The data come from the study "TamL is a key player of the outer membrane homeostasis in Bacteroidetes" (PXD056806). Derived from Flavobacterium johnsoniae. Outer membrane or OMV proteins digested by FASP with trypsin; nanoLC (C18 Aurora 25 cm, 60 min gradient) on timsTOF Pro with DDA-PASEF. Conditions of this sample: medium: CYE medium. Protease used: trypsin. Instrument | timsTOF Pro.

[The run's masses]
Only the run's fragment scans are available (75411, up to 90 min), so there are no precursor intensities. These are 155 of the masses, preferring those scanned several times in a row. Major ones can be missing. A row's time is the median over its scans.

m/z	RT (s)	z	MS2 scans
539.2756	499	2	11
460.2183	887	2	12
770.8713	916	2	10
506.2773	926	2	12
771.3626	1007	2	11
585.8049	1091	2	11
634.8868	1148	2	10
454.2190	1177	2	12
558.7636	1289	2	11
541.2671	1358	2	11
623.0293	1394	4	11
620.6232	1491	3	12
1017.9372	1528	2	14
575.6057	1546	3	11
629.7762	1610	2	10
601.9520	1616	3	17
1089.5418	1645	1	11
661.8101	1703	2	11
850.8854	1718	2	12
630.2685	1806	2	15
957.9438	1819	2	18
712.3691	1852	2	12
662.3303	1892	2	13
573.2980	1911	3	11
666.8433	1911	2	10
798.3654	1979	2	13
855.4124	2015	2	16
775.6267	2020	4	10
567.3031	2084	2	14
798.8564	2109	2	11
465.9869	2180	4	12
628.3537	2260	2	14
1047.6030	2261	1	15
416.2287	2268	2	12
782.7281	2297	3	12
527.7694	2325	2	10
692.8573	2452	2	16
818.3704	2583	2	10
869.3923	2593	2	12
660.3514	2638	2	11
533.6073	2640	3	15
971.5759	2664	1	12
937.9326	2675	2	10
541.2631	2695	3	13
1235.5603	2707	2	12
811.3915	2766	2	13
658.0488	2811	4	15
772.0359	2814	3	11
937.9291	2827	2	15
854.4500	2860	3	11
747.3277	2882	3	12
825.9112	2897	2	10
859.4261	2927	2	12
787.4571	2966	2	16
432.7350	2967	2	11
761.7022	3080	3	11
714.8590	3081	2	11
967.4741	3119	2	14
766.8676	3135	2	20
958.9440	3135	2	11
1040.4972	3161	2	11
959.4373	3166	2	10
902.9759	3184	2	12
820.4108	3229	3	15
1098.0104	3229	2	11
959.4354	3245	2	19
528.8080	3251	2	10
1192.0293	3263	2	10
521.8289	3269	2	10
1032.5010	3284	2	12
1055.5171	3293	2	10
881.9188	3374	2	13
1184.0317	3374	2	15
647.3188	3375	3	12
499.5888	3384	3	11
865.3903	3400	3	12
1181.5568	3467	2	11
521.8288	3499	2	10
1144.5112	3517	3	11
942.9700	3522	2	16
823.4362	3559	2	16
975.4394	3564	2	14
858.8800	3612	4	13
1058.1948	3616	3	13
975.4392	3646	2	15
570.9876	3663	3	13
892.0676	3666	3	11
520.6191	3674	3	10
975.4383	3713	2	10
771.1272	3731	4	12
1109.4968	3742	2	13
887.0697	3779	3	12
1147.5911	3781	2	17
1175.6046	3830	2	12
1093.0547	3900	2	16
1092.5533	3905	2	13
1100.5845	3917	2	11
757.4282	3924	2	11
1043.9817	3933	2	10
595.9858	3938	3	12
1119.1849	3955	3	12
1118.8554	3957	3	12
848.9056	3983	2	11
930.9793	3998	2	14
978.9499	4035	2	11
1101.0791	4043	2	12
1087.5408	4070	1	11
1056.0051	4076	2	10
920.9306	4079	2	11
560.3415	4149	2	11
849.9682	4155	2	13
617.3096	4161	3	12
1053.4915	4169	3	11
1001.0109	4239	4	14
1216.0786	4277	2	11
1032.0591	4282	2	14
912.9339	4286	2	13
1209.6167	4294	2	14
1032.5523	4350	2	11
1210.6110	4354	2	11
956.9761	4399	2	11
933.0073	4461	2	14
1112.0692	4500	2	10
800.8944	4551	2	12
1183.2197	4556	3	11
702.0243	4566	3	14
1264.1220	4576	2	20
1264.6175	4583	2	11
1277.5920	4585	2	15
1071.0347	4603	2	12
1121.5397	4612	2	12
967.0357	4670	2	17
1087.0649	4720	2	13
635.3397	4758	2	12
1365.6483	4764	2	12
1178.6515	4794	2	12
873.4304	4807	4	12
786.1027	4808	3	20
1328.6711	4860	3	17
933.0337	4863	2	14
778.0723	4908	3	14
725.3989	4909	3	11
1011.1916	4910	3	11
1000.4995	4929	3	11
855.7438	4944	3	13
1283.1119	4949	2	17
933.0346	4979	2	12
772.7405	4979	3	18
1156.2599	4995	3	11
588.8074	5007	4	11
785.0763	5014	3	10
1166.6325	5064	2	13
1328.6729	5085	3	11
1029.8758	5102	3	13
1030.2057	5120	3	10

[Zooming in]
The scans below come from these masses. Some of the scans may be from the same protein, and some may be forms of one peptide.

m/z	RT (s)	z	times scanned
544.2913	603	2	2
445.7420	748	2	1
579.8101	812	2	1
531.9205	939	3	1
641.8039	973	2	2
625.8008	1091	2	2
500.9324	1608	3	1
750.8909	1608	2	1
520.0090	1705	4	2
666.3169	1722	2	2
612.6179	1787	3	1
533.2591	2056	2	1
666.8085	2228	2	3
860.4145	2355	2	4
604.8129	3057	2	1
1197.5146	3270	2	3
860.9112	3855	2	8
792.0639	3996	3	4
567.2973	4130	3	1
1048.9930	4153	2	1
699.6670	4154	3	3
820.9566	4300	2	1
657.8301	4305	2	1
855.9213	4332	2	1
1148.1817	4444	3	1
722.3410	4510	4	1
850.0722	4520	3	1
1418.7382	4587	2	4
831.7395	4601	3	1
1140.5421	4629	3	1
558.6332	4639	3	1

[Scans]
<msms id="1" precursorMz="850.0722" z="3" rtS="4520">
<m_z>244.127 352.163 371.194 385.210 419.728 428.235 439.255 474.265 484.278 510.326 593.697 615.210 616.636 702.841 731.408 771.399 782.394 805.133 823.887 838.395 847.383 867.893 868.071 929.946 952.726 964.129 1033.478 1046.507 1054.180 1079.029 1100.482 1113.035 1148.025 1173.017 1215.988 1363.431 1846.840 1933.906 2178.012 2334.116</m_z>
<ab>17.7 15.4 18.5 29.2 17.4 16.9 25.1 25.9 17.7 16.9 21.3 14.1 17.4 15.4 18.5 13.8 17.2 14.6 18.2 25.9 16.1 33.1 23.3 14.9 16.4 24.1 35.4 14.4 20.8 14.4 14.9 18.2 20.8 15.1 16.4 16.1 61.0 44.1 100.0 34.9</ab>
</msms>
Peak annotations: 474.265: y4; 419.728: y7^2+; 823.887: y14^2+; 1846.840: y16; 1933.906: y17; 2178.012: y19; 2334.116: y21; 371.194: b4; 484.278: b5; 244.127: a3; 385.210: internal DGVL
What it could be:
- VDGVLMSLSNETDDFSHINDAIR: 90%
Protein: Transcriptional regulator, LacI family (SAMN05444388_101691, A0A1M6QD13)

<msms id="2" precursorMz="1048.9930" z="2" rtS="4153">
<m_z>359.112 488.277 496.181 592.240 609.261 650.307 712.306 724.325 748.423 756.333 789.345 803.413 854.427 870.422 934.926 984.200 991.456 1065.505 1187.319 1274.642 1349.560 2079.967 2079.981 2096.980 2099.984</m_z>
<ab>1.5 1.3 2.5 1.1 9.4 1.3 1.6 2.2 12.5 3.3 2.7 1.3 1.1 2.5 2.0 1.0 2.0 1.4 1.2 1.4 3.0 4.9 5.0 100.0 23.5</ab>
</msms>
Peak annotations: 748.423: y6; 1065.505: y9; 496.181: b4; 609.261: b5; 756.333: b6; 1349.560: b11; 592.240: b5-NH3; 2096.980: precursor
What it could be:
- NDEHLFLYSDDPELVYK: 90%
Protein: Anaerobic ribonucleoside-triphosphate reductase (Fjoh_4058, A5FCK4)

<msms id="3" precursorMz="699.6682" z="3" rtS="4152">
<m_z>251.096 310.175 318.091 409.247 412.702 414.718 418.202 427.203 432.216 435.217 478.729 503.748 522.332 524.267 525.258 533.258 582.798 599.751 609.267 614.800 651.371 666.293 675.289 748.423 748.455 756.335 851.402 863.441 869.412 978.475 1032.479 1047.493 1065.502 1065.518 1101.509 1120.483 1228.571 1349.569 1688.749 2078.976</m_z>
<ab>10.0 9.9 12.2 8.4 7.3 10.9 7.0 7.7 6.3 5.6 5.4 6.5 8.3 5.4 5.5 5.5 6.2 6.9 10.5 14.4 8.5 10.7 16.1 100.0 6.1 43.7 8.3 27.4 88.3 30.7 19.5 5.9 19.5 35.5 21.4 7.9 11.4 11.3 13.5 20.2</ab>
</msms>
The same neutral mass as scan 2, in a different charge state and at about the same time. Recurring here: that scan's b5, b6, b11, y6 and y9.
Peak annotations: 310.175: y2; 409.247: y3; 522.332: y4; 651.371: y5; 748.423: y6; 863.441: y7; 978.475: y8; 1065.502: y9; 533.258: y9^2+; 1228.571: y10; 614.800: y10^2+; 609.267: b5; 756.335: b6; 869.412: b7; 435.217: b7^2+; 1032.479: b8; 1349.569: b11; 675.289: b11^2+; 1688.749: b14; 1047.493: y9-H2O; 851.402: b7-H2O; 1101.509: b9-H2O; 666.293: b11-H2O^2+; 318.091: internal SDD
What it could be:
- NDEHLFLYSDDPELVYK: 99%
Protein: Anaerobic ribonucleoside-triphosphate reductase (Fjoh_4058, A5FCK4)

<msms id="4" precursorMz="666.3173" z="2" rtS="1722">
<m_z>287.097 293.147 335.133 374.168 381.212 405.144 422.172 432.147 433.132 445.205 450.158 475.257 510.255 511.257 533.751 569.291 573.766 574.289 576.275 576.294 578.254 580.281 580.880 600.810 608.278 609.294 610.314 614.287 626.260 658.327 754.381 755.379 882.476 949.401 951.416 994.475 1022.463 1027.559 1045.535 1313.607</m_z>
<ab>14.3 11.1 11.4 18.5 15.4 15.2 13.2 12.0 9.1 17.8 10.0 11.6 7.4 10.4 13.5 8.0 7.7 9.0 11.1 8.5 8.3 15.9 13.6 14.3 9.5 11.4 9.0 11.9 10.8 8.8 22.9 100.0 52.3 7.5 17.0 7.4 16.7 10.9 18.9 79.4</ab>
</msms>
Peak annotations: 381.212: y3; 510.255: y4; 754.381: y6; 882.476: y7; 1045.535: y8; 609.294: y10^2+; 287.097: b3; 450.158: b4; 578.254: b5; 951.416: b8; 1022.463: b9; 293.147: y2-NH3; 432.147: b4-H2O; 433.132: b4-NH3; 374.168: internal PFE; 445.205: internal PFEA
What it could be:
- NGDYKPFEAYK: 99%
Protein: Anaerobic ribonucleoside-triphosphate reductase (Fjoh_4058, A5FCK4)

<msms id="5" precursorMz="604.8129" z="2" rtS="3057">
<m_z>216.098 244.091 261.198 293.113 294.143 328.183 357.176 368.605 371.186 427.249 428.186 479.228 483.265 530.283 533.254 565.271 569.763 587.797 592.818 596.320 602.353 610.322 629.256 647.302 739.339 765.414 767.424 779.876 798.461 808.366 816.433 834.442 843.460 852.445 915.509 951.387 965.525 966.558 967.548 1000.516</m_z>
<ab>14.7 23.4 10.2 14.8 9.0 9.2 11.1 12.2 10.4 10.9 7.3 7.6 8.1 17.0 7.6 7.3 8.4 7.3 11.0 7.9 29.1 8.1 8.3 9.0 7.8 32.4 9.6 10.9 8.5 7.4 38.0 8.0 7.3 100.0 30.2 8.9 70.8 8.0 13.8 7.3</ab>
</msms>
Peak annotations: 602.353: y5; 765.414: y6; 852.445: y7; 965.525: y8; 483.265: y8^2+; 244.091: b2; 357.176: b3; 834.442: y7-H2O; 216.098: a2
What it could be:
- DQLSYDQVLK: 90%
Protein: Anaerobic ribonucleoside-triphosphate reductase (Fjoh_4058, A5FCK4)

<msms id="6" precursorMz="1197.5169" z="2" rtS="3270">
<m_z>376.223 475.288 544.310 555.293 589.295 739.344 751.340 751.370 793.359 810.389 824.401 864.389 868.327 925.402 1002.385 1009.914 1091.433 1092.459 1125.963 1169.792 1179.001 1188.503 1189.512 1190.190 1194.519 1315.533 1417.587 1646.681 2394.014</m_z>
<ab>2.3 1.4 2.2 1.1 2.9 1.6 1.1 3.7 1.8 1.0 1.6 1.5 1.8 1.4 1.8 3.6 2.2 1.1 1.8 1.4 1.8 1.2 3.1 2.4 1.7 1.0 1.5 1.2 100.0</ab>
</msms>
Peak annotations: 589.295: y5; 1315.533: y11; 1009.914: y17^2+; 1091.433: y18^2+; 376.223: b3; 475.288: b4; 864.389: b7; 1194.519: b10; 1188.503: precursor-H2O^2+; 2394.014: precursor
What it could be:
- LVYVC(cam)DNNTDFEDGYENAQK: 90%
Protein: Transcriptional regulator, LacI family (SAMN05444388_101691, A0A1M6QD13)

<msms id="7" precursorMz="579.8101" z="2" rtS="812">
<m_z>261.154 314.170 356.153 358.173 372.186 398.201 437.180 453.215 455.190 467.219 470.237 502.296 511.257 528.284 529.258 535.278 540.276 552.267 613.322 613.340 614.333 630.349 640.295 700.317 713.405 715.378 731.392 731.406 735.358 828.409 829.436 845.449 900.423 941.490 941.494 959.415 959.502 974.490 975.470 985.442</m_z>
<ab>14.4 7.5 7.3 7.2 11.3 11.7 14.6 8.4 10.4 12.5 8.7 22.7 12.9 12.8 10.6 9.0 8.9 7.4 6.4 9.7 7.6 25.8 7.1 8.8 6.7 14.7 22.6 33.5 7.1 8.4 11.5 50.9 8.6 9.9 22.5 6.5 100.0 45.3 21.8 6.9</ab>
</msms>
Peak annotations: 261.154: y2; 502.296: y4; 630.349: y5; 731.406: y6; 845.449: y7; 974.490: y8; 314.170: b3; 529.258: b5; 372.186: y3-NH3; 613.322: y5-NH3; 713.405: y6-H2O; 828.409: y7-NH3; 535.278: y9-H2O^2+; 511.257: b5-H2O; 640.295: b6-NH3
What it could be:
- ALENTQIQNK: 99%
Protein: NADH-quinone oxidoreductase subunit C (nuoC, A0A1M5H5C4)

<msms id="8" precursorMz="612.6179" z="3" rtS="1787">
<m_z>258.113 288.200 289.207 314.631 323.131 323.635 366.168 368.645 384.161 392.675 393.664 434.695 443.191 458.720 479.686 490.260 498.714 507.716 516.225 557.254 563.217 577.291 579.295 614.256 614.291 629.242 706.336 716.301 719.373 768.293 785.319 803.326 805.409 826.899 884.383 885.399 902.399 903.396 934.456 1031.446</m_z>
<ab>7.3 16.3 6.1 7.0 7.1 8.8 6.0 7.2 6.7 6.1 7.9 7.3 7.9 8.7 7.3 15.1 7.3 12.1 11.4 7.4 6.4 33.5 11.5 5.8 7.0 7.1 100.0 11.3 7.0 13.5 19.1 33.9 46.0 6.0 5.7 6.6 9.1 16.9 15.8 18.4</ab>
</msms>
Peak annotations: 288.200: y2; 490.260: y4; 577.291: y5; 706.336: y6; 805.409: y7; 934.456: y8; 516.225: b4; 323.131: b5^2+; 716.301: b6; 803.326: b7; 902.399: b8; 1031.446: b9; 458.720: y8-H2O^2+; 785.319: b7-H2O; 393.664: b7-NH3^2+; 884.383: b8-H2O; 443.191: b8-NH3^2+; 507.716: b9-NH3^2+; 557.254: b10-NH3^2+
What it could be:
- QSYHEASVEVESSDIR: 99%
Protein: Saccharopine dehydrogenase [NAD(+), L-lysine-forming] (Fjoh_4787, A5FAH7)

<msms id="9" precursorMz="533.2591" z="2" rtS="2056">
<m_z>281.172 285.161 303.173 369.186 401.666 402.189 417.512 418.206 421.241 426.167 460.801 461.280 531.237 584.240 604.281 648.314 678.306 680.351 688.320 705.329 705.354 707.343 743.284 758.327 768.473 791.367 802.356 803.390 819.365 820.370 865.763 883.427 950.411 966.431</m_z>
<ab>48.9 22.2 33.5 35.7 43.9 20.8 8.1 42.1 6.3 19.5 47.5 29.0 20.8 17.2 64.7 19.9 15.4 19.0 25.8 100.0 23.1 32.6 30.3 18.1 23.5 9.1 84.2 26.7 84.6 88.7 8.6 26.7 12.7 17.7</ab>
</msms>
Peak annotations: 303.173: y2; 418.206: y3; 604.281: y4; 705.329: y5; 819.365: y6; 966.431: y7; 648.314: b5; 802.356: y6-NH3; 820.370: y6 13C
What it could be:
- VFNTWDQR: 99%
Protein: Starch-binding associating with outer membrane (SAMN05444388_11271, A0A1M5TWK2)

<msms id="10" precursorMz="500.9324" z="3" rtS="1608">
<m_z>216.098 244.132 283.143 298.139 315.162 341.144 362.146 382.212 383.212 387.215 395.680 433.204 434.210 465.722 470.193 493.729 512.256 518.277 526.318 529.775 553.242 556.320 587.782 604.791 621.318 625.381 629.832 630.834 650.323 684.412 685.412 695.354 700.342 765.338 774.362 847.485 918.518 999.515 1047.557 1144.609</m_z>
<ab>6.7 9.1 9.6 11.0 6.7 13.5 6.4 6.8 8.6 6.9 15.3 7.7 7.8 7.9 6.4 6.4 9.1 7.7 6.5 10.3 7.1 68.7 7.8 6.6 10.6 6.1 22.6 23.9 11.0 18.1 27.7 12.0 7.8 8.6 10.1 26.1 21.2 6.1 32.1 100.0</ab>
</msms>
Peak annotations: 556.320: y5; 684.412: y6; 847.485: y7; 918.518: y8; 1047.557: y9; 1144.609: y10; 382.212: y10^3+; 629.832: y11^2+; 621.318: y11-NH3^2+; 283.143: internal PNA; 298.139: internal PEA; 341.144: internal ENP
What it could be:
- IENPEAYKPNAVR: 99%
Protein: Anaerobic ribonucleoside-triphosphate reductase (Fjoh_4058, A5FCK4)

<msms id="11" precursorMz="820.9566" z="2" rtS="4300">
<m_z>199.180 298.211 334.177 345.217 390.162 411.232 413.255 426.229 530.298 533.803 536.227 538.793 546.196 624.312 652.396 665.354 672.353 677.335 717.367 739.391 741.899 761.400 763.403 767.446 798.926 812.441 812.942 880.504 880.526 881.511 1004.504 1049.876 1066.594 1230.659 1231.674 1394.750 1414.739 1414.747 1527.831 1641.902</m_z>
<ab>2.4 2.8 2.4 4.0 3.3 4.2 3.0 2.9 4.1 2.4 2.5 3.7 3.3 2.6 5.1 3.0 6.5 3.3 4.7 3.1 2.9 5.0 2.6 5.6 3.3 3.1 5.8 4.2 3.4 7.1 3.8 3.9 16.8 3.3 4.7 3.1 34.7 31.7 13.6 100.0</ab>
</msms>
Peak annotations: 652.396: y5; 880.504: y7; 1066.594: y8; 533.803: y8^2+; 672.353: y10^2+; 1414.739: y11; 1527.831: y12; 298.211: b3; 761.400: b6; 739.391: b12-NH3^2+; 199.180: a2; 812.441: precursor-NH3^2+; 812.942: precursor-NH3^2+ 13C
What it could be:
- IIANYWLDKIYTK: 99%
Protein: Anaerobic ribonucleoside-triphosphate reductase (Fjoh_4058, A5FCK4)

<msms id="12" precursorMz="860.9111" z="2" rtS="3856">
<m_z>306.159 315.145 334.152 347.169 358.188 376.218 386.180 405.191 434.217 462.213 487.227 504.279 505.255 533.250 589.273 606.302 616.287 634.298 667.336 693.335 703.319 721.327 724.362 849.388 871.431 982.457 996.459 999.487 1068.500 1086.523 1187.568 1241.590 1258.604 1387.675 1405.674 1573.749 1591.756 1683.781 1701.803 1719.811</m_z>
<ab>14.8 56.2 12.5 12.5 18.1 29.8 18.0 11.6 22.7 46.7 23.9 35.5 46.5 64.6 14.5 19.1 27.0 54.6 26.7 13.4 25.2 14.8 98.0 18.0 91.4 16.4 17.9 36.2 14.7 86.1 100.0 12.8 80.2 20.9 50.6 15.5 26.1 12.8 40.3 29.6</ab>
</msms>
Peak annotations: no assignments
What it could be: no reliable match
Several fragments fit a peptide of similar m/z: GAWFATSQFGYQQTK/2 at m/z 860.41, with 315.145: b3; 376.218: y3; 462.213: b4; 504.279: y4; 533.250: b5; 634.298: b6; 721.327: b7; 724.362: y6; 849.388: b8; 871.431: y7; 996.459: b9; 999.487: y8; 1086.523: y9; 1187.568: y10; 1258.604: y11; 1405.674: y12; 1591.756: y13

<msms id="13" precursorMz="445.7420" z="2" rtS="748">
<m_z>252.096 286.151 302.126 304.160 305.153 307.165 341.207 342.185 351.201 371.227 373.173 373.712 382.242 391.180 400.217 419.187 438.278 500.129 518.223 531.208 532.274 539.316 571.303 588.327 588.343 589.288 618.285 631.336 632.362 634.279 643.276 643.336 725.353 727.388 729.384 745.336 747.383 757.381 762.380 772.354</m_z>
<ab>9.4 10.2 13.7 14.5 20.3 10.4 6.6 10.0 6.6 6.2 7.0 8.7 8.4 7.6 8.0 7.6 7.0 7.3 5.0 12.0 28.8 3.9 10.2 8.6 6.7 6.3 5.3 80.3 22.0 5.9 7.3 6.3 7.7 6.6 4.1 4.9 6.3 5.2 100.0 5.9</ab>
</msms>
Peak annotations: 304.160: y2; 419.187: y3; 532.274: y4; 631.336: y5; 762.380: y6; 286.151: y2-H2O; 307.165: y5-H2O^2+; 342.185: b3-NH3
What it could be:
- KMVIDER: 99%
Protein: Starch-binding associating with outer membrane (SAMN05444388_11271, A0A1M5TWK2)

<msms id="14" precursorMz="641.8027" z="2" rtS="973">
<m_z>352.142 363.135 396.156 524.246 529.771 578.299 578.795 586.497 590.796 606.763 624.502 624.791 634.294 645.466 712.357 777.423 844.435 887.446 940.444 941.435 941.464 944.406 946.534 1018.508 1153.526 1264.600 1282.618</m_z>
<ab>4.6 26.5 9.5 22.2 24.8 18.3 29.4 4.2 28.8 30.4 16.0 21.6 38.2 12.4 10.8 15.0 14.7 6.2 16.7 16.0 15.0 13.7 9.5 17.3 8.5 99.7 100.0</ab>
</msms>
Peak annotations: no assignments
What it could be: no reliable match

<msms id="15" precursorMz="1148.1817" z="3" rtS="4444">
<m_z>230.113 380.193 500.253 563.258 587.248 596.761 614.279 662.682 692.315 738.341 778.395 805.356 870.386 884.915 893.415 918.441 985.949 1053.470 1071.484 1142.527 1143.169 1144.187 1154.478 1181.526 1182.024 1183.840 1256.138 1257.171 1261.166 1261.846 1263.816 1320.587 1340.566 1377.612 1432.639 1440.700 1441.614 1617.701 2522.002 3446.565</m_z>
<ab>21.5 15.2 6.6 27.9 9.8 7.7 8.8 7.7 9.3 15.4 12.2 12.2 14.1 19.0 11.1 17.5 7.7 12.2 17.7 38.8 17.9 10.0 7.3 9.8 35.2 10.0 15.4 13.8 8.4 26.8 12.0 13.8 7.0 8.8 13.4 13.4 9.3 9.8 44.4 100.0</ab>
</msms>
Peak annotations: 563.258: y4; 805.356: y6; 918.441: y7; 884.915: y14^2+; 985.949: y16^2+; 380.193: b3; 778.395: b7; 893.415: b8; 1181.526: b21^2+; 596.761: b11-H2O^2+; 1142.527: precursor-NH3^3+
What it could be:
- EHINGLNDDTTYVDSTQTVEEYINQSDWR: 90%
Protein: Anaerobic ribonucleoside-triphosphate reductase (Fjoh_4058, A5FCK4)

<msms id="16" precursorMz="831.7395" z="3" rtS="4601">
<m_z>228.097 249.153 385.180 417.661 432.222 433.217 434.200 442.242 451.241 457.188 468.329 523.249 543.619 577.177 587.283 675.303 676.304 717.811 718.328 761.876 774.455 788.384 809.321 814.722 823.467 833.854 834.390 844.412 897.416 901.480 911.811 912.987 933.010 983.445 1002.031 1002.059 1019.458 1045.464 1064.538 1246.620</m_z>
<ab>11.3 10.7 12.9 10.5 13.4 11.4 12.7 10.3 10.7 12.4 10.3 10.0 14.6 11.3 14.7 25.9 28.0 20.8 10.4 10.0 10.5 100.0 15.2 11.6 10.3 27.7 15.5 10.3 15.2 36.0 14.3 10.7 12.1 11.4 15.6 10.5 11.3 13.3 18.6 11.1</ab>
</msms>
Peak annotations: 432.222: y4; 675.303: y6; 788.384: y7; 901.480: y8; 451.241: y8^2+; 1064.538: y9; 897.416: b8; 442.242: y8-H2O^2+
What it could be:
- IGSSYFQNFIGSQYILNENGNK: 90%
Protein: Anaerobic ribonucleoside-triphosphate reductase (Fjoh_4058, A5FCK4)

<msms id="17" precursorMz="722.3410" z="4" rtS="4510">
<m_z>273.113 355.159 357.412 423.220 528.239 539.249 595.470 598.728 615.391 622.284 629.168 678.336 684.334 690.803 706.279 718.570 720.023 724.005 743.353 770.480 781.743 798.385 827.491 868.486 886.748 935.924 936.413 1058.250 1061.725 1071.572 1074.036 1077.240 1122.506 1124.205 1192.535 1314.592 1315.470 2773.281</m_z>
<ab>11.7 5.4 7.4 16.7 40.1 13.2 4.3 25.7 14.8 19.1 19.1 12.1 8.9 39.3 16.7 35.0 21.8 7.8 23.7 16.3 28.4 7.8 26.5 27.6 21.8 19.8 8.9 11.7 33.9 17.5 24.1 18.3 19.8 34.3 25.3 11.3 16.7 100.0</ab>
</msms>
Peak annotations: 423.220: y3; 622.284: y10^2+; 690.803: y11^2+; 935.924: y15^2+; 886.748: y22^3+; 2773.281: y23; 355.159: y6-NH3^2+; 1122.506: y18-NH3^2+
What it could be:
- LDGQVLDFKDFVEHPQEYTSDFEK: 90%
Protein: Saccharopine dehydrogenase [NAD(+), L-lysine-forming] (Fjoh_4787, A5FAH7)

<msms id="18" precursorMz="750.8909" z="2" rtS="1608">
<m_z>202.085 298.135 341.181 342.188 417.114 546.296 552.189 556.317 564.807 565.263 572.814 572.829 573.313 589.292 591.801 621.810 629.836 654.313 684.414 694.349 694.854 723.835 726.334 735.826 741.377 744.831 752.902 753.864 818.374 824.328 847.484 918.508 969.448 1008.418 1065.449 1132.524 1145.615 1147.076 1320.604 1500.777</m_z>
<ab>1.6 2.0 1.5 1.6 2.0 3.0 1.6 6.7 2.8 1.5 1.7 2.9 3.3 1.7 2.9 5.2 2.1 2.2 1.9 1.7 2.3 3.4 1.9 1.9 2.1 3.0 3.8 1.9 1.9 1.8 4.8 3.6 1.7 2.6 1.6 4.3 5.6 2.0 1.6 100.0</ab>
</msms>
Same neutral mass as scan 10, at another charge and at about the same time. Recurring here: that scan's y5, y6, y7, y8 and y11^2+.
Peak annotations: 556.317: y5; 684.414: y6; 847.484: y7; 918.508: y8; 572.814: y10^2+; 629.836: y11^2+; 694.349: y12^2+; 654.313: b6; 565.263: b5-H2O; 1500.777: precursor; 694.854: y12^2+ 13C
What it could be:
- IENPEAYKPNAVR: 90%
Protein: Anaerobic ribonucleoside-triphosphate reductase (Fjoh_4058, A5FCK4)

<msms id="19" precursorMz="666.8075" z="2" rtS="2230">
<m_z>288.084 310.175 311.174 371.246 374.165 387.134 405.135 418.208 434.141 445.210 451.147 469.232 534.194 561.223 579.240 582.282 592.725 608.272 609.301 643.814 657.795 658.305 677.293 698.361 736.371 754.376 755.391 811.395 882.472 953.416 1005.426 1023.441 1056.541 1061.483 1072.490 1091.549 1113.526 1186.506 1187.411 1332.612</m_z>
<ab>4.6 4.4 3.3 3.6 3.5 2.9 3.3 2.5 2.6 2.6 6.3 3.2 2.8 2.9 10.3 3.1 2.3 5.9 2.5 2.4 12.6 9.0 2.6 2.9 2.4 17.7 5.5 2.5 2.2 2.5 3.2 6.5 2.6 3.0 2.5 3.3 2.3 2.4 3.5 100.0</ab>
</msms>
Against scan 4, the neutral mass is about 0.98 Da heavier. Shared peaks include scan 4's y6, y7 and y10^2+. Moved by the same mass: that scan's b3 to 288.084, b4 to 451.147, b5 to 579.240, b9 to 1023.441.
Peak annotations: 310.175: y2; 754.376: y6; 882.472: y7; 609.301: y10^2+; 288.084: b3; 451.147: b4; 579.240: b5; 1023.441: b9; 1186.506: b10; 736.371: y6-H2O; 561.223: b5-H2O; 1005.426: b9-H2O; 657.795: precursor-H2O^2+; 658.305: precursor-NH3^2+; 1332.612: precursor; 445.210: internal PFEA; 608.272: internal PFEAY
What it could be:
- N(deam)GDYKPFEAYK: 99%
Protein: Anaerobic ribonucleoside-triphosphate reductase (Fjoh_4058, A5FCK4)

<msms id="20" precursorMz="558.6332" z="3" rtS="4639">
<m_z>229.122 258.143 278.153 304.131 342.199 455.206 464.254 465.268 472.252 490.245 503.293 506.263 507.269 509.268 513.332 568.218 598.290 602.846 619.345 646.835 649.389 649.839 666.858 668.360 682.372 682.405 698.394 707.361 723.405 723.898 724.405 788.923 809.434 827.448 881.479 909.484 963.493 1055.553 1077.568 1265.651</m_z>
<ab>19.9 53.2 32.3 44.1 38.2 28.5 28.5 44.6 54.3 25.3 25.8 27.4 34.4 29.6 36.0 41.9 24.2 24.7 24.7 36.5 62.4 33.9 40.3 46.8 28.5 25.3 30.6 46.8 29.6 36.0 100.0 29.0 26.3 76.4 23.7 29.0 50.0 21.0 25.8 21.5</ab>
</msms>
Peak annotations: 278.153: y2; 506.263: y4; 619.345: y5; 666.858: y11^2+; 723.405: y12^2+; 229.122: b2; 342.199: b3; 827.448: b7; 1055.553: b9; 809.434: b7-H2O; 909.484: b8-NH3
What it could be:
- DLIEKLDVELVEMK: 90%
Protein: Cysteine-rich domain-containing protein (SAMN05444388_10252, A0A1M5IDL9)

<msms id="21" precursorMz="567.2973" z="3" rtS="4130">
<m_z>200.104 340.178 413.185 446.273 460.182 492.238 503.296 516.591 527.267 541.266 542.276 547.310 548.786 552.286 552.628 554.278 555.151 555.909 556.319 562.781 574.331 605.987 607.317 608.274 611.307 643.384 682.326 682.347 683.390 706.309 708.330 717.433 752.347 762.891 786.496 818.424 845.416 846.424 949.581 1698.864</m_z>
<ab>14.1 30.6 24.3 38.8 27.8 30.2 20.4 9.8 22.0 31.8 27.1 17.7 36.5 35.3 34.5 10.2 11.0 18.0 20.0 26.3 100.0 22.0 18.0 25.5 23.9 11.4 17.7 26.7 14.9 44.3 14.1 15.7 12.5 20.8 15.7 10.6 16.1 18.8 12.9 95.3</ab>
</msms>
Peak annotations: 503.296: y5; 717.433: y7
What it could be:
- AINFAMTSFLTTGGIR: 60%
Protein: Glycosyltransferase, catalytic subunit of cellulose synthase and poly-beta-1,6-N-acetylglucosamine synthase (SAMN05444388_104113, A0A1M5MCW5), if the peptide is right

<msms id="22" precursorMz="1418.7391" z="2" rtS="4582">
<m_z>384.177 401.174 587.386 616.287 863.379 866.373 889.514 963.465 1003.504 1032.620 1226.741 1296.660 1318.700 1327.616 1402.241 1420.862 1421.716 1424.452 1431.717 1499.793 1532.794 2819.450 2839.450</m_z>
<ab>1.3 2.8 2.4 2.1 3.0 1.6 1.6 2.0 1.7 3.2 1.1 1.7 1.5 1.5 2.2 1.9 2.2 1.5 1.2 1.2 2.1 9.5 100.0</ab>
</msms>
Peak annotations: no assignments
What it could be: no peptide assigned

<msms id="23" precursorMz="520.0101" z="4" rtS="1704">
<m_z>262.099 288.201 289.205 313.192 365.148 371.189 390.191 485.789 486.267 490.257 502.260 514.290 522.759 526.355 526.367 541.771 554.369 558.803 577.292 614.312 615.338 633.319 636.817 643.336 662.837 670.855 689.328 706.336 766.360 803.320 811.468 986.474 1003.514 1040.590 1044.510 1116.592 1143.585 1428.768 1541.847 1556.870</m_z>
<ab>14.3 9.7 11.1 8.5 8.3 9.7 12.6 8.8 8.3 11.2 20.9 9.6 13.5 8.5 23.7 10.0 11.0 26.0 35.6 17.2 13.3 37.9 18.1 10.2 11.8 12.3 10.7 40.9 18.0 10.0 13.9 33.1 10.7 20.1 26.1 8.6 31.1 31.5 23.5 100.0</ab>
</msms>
Against scan 8, the neutral mass is about 241.18 Da heavier. The peaks in common include scan 8's y2, y4, y5 and y6. Shifted by that mass: that scan's b7 to 1044.510 (b9 here), b8 to 1143.585 (b10 here).
Peak annotations: 288.201: y2; 490.257: y4; 577.292: y5; 706.336: y6; 1044.510: b9; 522.759: b9^2+; 1143.585: b10; 636.817: b11^2+
What it could be:
- LKQSYHEASVEVESSDIR: 90%
Protein: Saccharopine dehydrogenase [NAD(+), L-lysine-forming] (Fjoh_4787, A5FAH7)
Looks chimeric with: KAQILQEIKDNEK/3 at m/z 519.63, with 554.369: b5; 633.319: y5; 811.468: b7; 1116.592: y9; 1428.768: y12

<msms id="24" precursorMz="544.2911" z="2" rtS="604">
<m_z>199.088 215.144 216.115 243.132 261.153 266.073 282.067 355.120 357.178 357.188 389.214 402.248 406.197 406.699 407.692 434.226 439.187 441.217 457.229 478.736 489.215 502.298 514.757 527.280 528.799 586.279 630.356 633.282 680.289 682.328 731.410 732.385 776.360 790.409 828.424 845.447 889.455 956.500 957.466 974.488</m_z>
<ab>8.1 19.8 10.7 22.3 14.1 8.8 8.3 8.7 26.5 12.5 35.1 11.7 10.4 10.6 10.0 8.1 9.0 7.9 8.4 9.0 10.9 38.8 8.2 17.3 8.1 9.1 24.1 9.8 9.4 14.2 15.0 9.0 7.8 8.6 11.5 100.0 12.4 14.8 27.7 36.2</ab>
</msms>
Against scan 7, the neutral mass is about 71.04 Da lighter. The peaks in common include that scan's y2, y4, y5, y6, y7 and y8. Shifted by that mass: that scan's b3 to 243.132 (b2 here).
Peak annotations: 261.153: y2; 389.214: y3; 502.298: y4; 630.356: y5; 731.410: y6; 845.447: y7; 974.488: y8; 243.132: b2; 357.178: b3; 586.279: b5; 828.424: y7-NH3; 957.466: y8-NH3; 478.736: y8-H2O^2+; 682.328: b6-NH3
What it could be:
- LENTQIQNK: 99%
Protein: NADH-quinone oxidoreductase subunit C (nuoC, A0A1M5H5C4)

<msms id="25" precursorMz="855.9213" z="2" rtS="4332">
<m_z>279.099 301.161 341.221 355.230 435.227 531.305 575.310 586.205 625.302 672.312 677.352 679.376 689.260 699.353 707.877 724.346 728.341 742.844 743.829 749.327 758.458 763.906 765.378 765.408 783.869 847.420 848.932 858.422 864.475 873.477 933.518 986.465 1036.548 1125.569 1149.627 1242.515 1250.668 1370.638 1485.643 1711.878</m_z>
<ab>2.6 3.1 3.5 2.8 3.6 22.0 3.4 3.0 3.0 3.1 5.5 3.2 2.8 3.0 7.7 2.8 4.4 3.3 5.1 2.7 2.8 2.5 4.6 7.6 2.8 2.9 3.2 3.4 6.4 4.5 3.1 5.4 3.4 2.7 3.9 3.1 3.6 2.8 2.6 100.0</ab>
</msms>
Peak annotations: 531.305: y4; 765.408: y6; 864.475: y7; 1370.638: y11; 742.844: y12^2+; 341.221: b3; 847.420: precursor-NH3^2+
What it could be:
- ILNMDEMVSFPMRK: 90%
Protein: NADH-quinone oxidoreductase subunit C (nuoC, A0A1M5H5C4)

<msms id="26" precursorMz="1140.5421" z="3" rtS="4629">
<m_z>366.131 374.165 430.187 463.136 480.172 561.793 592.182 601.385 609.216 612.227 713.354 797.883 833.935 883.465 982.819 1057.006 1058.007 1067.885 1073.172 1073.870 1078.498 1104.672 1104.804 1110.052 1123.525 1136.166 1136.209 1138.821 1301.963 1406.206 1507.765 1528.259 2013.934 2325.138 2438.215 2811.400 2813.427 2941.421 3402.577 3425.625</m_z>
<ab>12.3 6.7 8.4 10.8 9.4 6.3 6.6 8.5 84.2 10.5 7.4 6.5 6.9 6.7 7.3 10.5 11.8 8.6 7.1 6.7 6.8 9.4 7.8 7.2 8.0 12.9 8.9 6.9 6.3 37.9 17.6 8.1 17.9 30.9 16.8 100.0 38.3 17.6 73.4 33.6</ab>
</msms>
Peak annotations: 713.354: y12^2+; 2013.934: y18; 1057.006: y19^2+; 2325.138: y21; 2438.215: y22; 2811.400: y25; 1406.206: y25^2+; 366.131: b3; 480.172: b4; 609.216: b5; 592.182: b5-NH3
What it could be:
- SDYNEPFEIVLVEDGSSIPC(cam)KDVVMTYQGK: 90%
Protein: Glycosyltransferase, catalytic subunit of cellulose synthase and poly-beta-1,6-N-acetylglucosamine synthase (SAMN05444388_104113, A0A1M5MCW5)

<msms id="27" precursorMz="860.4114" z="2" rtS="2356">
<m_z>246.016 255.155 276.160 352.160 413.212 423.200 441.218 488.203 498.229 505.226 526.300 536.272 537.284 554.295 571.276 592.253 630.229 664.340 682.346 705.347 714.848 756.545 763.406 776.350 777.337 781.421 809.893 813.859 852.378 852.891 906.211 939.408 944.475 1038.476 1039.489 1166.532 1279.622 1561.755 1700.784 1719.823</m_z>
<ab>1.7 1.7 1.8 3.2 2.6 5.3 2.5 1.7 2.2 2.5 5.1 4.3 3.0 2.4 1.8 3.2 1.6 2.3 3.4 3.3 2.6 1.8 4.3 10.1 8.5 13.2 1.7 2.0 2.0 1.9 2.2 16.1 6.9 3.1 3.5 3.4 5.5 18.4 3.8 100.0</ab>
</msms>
Peak annotations: 276.160: y2; 505.226: y4; 592.253: y5; 776.350: y7; 939.408: y8; 1038.476: y9; 1166.532: y10; 1279.622: y11; 1561.755: y15; 809.893: y16^2+; 554.295: b7; 682.346: b8; 781.421: b9; 944.475: b10; 488.203: y4-NH3; 352.160: b5-H2O; 423.200: b6-H2O; 664.340: b8-H2O; 763.406: b9-H2O; 526.300: a7; 1719.823: precursor
What it could be:
- TGPGGALQVYPSSDNEK: 99%
Protein: Starch-binding associating with outer membrane (SAMN05444388_11271, A0A1M5TWK2)

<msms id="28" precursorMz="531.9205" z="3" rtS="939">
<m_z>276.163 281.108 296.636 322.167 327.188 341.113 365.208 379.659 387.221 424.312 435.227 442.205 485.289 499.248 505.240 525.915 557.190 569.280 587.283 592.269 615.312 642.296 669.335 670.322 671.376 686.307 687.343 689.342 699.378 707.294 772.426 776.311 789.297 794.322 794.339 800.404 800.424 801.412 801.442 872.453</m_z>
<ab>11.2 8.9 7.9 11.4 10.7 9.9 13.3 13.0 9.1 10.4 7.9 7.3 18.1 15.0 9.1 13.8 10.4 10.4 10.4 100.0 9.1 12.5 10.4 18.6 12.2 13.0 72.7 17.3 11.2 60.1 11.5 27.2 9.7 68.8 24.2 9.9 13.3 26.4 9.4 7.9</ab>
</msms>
Peak annotations: 800.424: y6; 592.269: b5; 707.294: b6; 794.322: b7; 435.227: y7-H2O^2+; 776.311: b7-H2O; 525.915: precursor-H2O^3+
What it could be:
- EVTDFDSFTEYLK: 60%
Protein: DUF4270 family protein (BKM63_09415, A0A1J7C845), if the peptide is right

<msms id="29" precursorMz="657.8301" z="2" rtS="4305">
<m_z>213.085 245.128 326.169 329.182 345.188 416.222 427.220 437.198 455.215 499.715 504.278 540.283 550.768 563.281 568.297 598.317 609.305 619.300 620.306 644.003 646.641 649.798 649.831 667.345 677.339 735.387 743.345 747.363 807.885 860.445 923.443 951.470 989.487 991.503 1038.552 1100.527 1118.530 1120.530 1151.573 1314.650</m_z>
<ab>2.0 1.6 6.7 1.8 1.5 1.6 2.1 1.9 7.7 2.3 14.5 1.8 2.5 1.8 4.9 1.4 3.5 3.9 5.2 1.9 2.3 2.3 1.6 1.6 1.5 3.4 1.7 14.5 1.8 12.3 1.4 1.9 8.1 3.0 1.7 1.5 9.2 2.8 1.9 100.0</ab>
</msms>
Peak annotations: 504.278: y4; 619.300: y5; 747.363: y6; 860.445: y7; 989.487: y8; 1118.530: y9; 609.305: y10^2+; 326.169: b3; 455.215: b4; 568.297: b5; 1100.527: y9-H2O; 550.768: y9-H2O^2+; 437.198: b4-H2O; 427.220: a4; 1314.650: precursor
What it could be:
- PVEEIQDSIER: 99%
Protein: Anaerobic ribonucleoside-triphosphate reductase (Fjoh_4058, A5FCK4)

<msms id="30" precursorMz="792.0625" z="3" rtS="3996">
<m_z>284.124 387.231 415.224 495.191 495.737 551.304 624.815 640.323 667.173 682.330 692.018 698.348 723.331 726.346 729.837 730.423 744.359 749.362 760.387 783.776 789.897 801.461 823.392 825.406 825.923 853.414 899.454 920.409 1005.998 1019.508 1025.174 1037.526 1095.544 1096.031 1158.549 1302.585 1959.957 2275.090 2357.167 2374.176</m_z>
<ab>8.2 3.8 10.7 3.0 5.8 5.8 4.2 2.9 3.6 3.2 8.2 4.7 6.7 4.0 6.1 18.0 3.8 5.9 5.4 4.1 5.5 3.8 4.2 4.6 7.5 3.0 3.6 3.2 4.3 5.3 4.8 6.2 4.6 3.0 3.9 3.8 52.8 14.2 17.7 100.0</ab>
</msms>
Peak annotations: 730.423: y6; 801.461: y7; 789.897: y14^2+; 825.406: y15^2+; 1959.957: y17; 2275.090: y20; 415.224: b4; 853.414: b8; 495.737: b9^2+; 284.124: b3-H2O; 2374.176: precursor
What it could be:
- VSDIYFAGHFHANNAPMILTR: 90%
Protein: Saccharopine dehydrogenase [NAD(+), L-lysine-forming] (Fjoh_4787, A5FAH7)

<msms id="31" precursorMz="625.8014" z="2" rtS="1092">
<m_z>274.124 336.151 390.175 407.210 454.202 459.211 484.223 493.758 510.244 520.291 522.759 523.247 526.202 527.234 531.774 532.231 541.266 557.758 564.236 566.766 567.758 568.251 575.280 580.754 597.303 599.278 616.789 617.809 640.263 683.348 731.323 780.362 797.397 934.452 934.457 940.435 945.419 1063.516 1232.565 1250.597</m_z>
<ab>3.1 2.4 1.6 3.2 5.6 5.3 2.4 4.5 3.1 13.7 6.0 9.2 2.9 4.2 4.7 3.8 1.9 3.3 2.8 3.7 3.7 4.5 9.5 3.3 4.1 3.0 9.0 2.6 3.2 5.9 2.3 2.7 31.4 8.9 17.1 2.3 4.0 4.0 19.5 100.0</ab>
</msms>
Peak annotations: 407.210: y3; 520.291: y4; 683.348: y5; 797.397: y6; 934.457: y7; 575.280: y9^2+; 454.202: b4; 568.251: b5; 731.323: b6; 390.175: y3-NH3; 780.362: y6-NH3; 459.211: y7-NH3^2+; 522.759: y8-H2O^2+; 523.247: y8-NH3^2+; 566.766: y9-NH3^2+; 616.789: precursor-H2O^2+; 1250.597: precursor
What it could be:
- TSQHNYITMR: 99%
Protein: Starch-binding associating with outer membrane (SAMN05444388_11271, A0A1M5TWK2)

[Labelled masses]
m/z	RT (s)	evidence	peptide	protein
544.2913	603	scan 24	LENTQIQNK	nuoC
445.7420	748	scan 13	KMVIDER	Starch-binding associating with outer membrane (A0A1M5TWK2)
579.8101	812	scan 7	ALENTQIQNK	nuoC
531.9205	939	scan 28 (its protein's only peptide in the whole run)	EVTDFDSFTEYLK (uncertain)	DUF4270 family protein (A0A1J7C845), if the peptide is right (rests on one peptide)
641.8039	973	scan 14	unassigned	-
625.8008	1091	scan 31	TSQHNYITMR	Starch-binding associating with outer membrane (A0A1M5TWK2)
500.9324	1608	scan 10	IENPEAYKPNAVR	Anaerobic ribonucleoside-triphosphate reductase (A5FCK4)
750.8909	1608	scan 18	IENPEAYKPNAVR	Anaerobic ribonucleoside-triphosphate reductase (A5FCK4)
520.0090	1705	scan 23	LKQSYHEASVEVESSDIR	Saccharopine dehydrogenase [NAD(+), L-lysine-forming] (A5FAH7)
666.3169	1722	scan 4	NGDYKPFEAYK	Anaerobic ribonucleoside-triphosphate reductase (A5FCK4)
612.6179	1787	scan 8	QSYHEASVEVESSDIR	Saccharopine dehydrogenase [NAD(+), L-lysine-forming] (A5FAH7)
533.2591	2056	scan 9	VFNTWDQR	Starch-binding associating with outer membrane (A0A1M5TWK2)
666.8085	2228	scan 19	N(deam)GDYKPFEAYK	Anaerobic ribonucleoside-triphosphate reductase (A5FCK4)
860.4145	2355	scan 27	TGPGGALQVYPSSDNEK	Starch-binding associating with outer membrane (A0A1M5TWK2)
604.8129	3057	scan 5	DQLSYDQVLK	Anaerobic ribonucleoside-triphosphate reductase (A5FCK4)
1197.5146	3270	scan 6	LVYVC(cam)DNNTDFEDGYENAQK	Transcriptional regulator, LacI family (A0A1M6QD13)
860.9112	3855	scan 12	unassigned	-
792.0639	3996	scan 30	VSDIYFAGHFHANNAPMILTR	Saccharopine dehydrogenase [NAD(+), L-lysine-forming] (A5FAH7)
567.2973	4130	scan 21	AINFAMTSFLTTGGIR (uncertain)	Glycosyltransferase, catalytic subunit of cellulose synthase and poly-beta-1,6-N-acetylglucosamine synthase (A0A1M5MCW5), if the peptide is right
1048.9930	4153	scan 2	NDEHLFLYSDDPELVYK	Anaerobic ribonucleoside-triphosphate reductase (A5FCK4)
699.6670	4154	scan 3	NDEHLFLYSDDPELVYK	Anaerobic ribonucleoside-triphosphate reductase (A5FCK4)
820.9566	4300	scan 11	IIANYWLDKIYTK	Anaerobic ribonucleoside-triphosphate reductase (A5FCK4)
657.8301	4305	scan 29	PVEEIQDSIER	Anaerobic ribonucleoside-triphosphate reductase (A5FCK4)
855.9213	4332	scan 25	ILNMDEMVSFPMRK	nuoC
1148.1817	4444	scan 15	EHINGLNDDTTYVDSTQTVEEYINQSDWR	Anaerobic ribonucleoside-triphosphate reductase (A5FCK4)
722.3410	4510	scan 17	LDGQVLDFKDFVEHPQEYTSDFEK	Saccharopine dehydrogenase [NAD(+), L-lysine-forming] (A5FAH7)
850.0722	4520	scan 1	VDGVLMSLSNETDDFSHINDAIR	Transcriptional regulator, LacI family (A0A1M6QD13)
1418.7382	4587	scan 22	unassigned	-
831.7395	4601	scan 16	IGSSYFQNFIGSQYILNENGNK	Anaerobic ribonucleoside-triphosphate reductase (A5FCK4)
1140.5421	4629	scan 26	SDYNEPFEIVLVEDGSSIPC(cam)KDVVMTYQGK	Glycosyltransferase, catalytic subunit of cellulose synthase and poly-beta-1,6-N-acetylglucosamine synthase (A0A1M5MCW5)
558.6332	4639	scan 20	DLIEKLDVELVEMK	Cysteine-rich domain-containing protein (A0A1M5IDL9)

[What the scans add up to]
- Scans 1 and 6: 2 peptides of Transcriptional regulator, LacI family (SAMN05444388_101691, A0A1M6QD13). These scans cover residues 118-140 and 217-236 of its 341 residues.
- Scans 2, 3, 4, 5, 10, 11, 15, 16, 18, 19 and 29: 8 peptides of Anaerobic ribonucleoside-triphosphate reductase (Fjoh_4058, A5FCK4). These scans cover residues 9-19, 54-64, 90-118, 140-152, 241-250, 291-307 and 379-413 of its 707 residues.
- Scans 7, 24 and 25: 3 peptides of NADH-quinone oxidoreductase subunit C (nuoC, A0A1M5H5C4). These scans cover residues 2-11 and 136-149 of its 173 residues.
- Scans 8, 17, 23 and 30: 4 peptides of Saccharopine dehydrogenase [NAD(+), L-lysine-forming] (Fjoh_4787, A5FAH7). These scans cover residues 27-44, 231-254 and 258-278 of its 400 residues.
- Scans 9, 13, 27 and 31: 4 peptides of Starch-binding associating with outer membrane (SAMN05444388_11271, A0A1M5TWK2). These scans cover residues 309-316, 332-348, 370-379 and 437-443 of its 506 residues.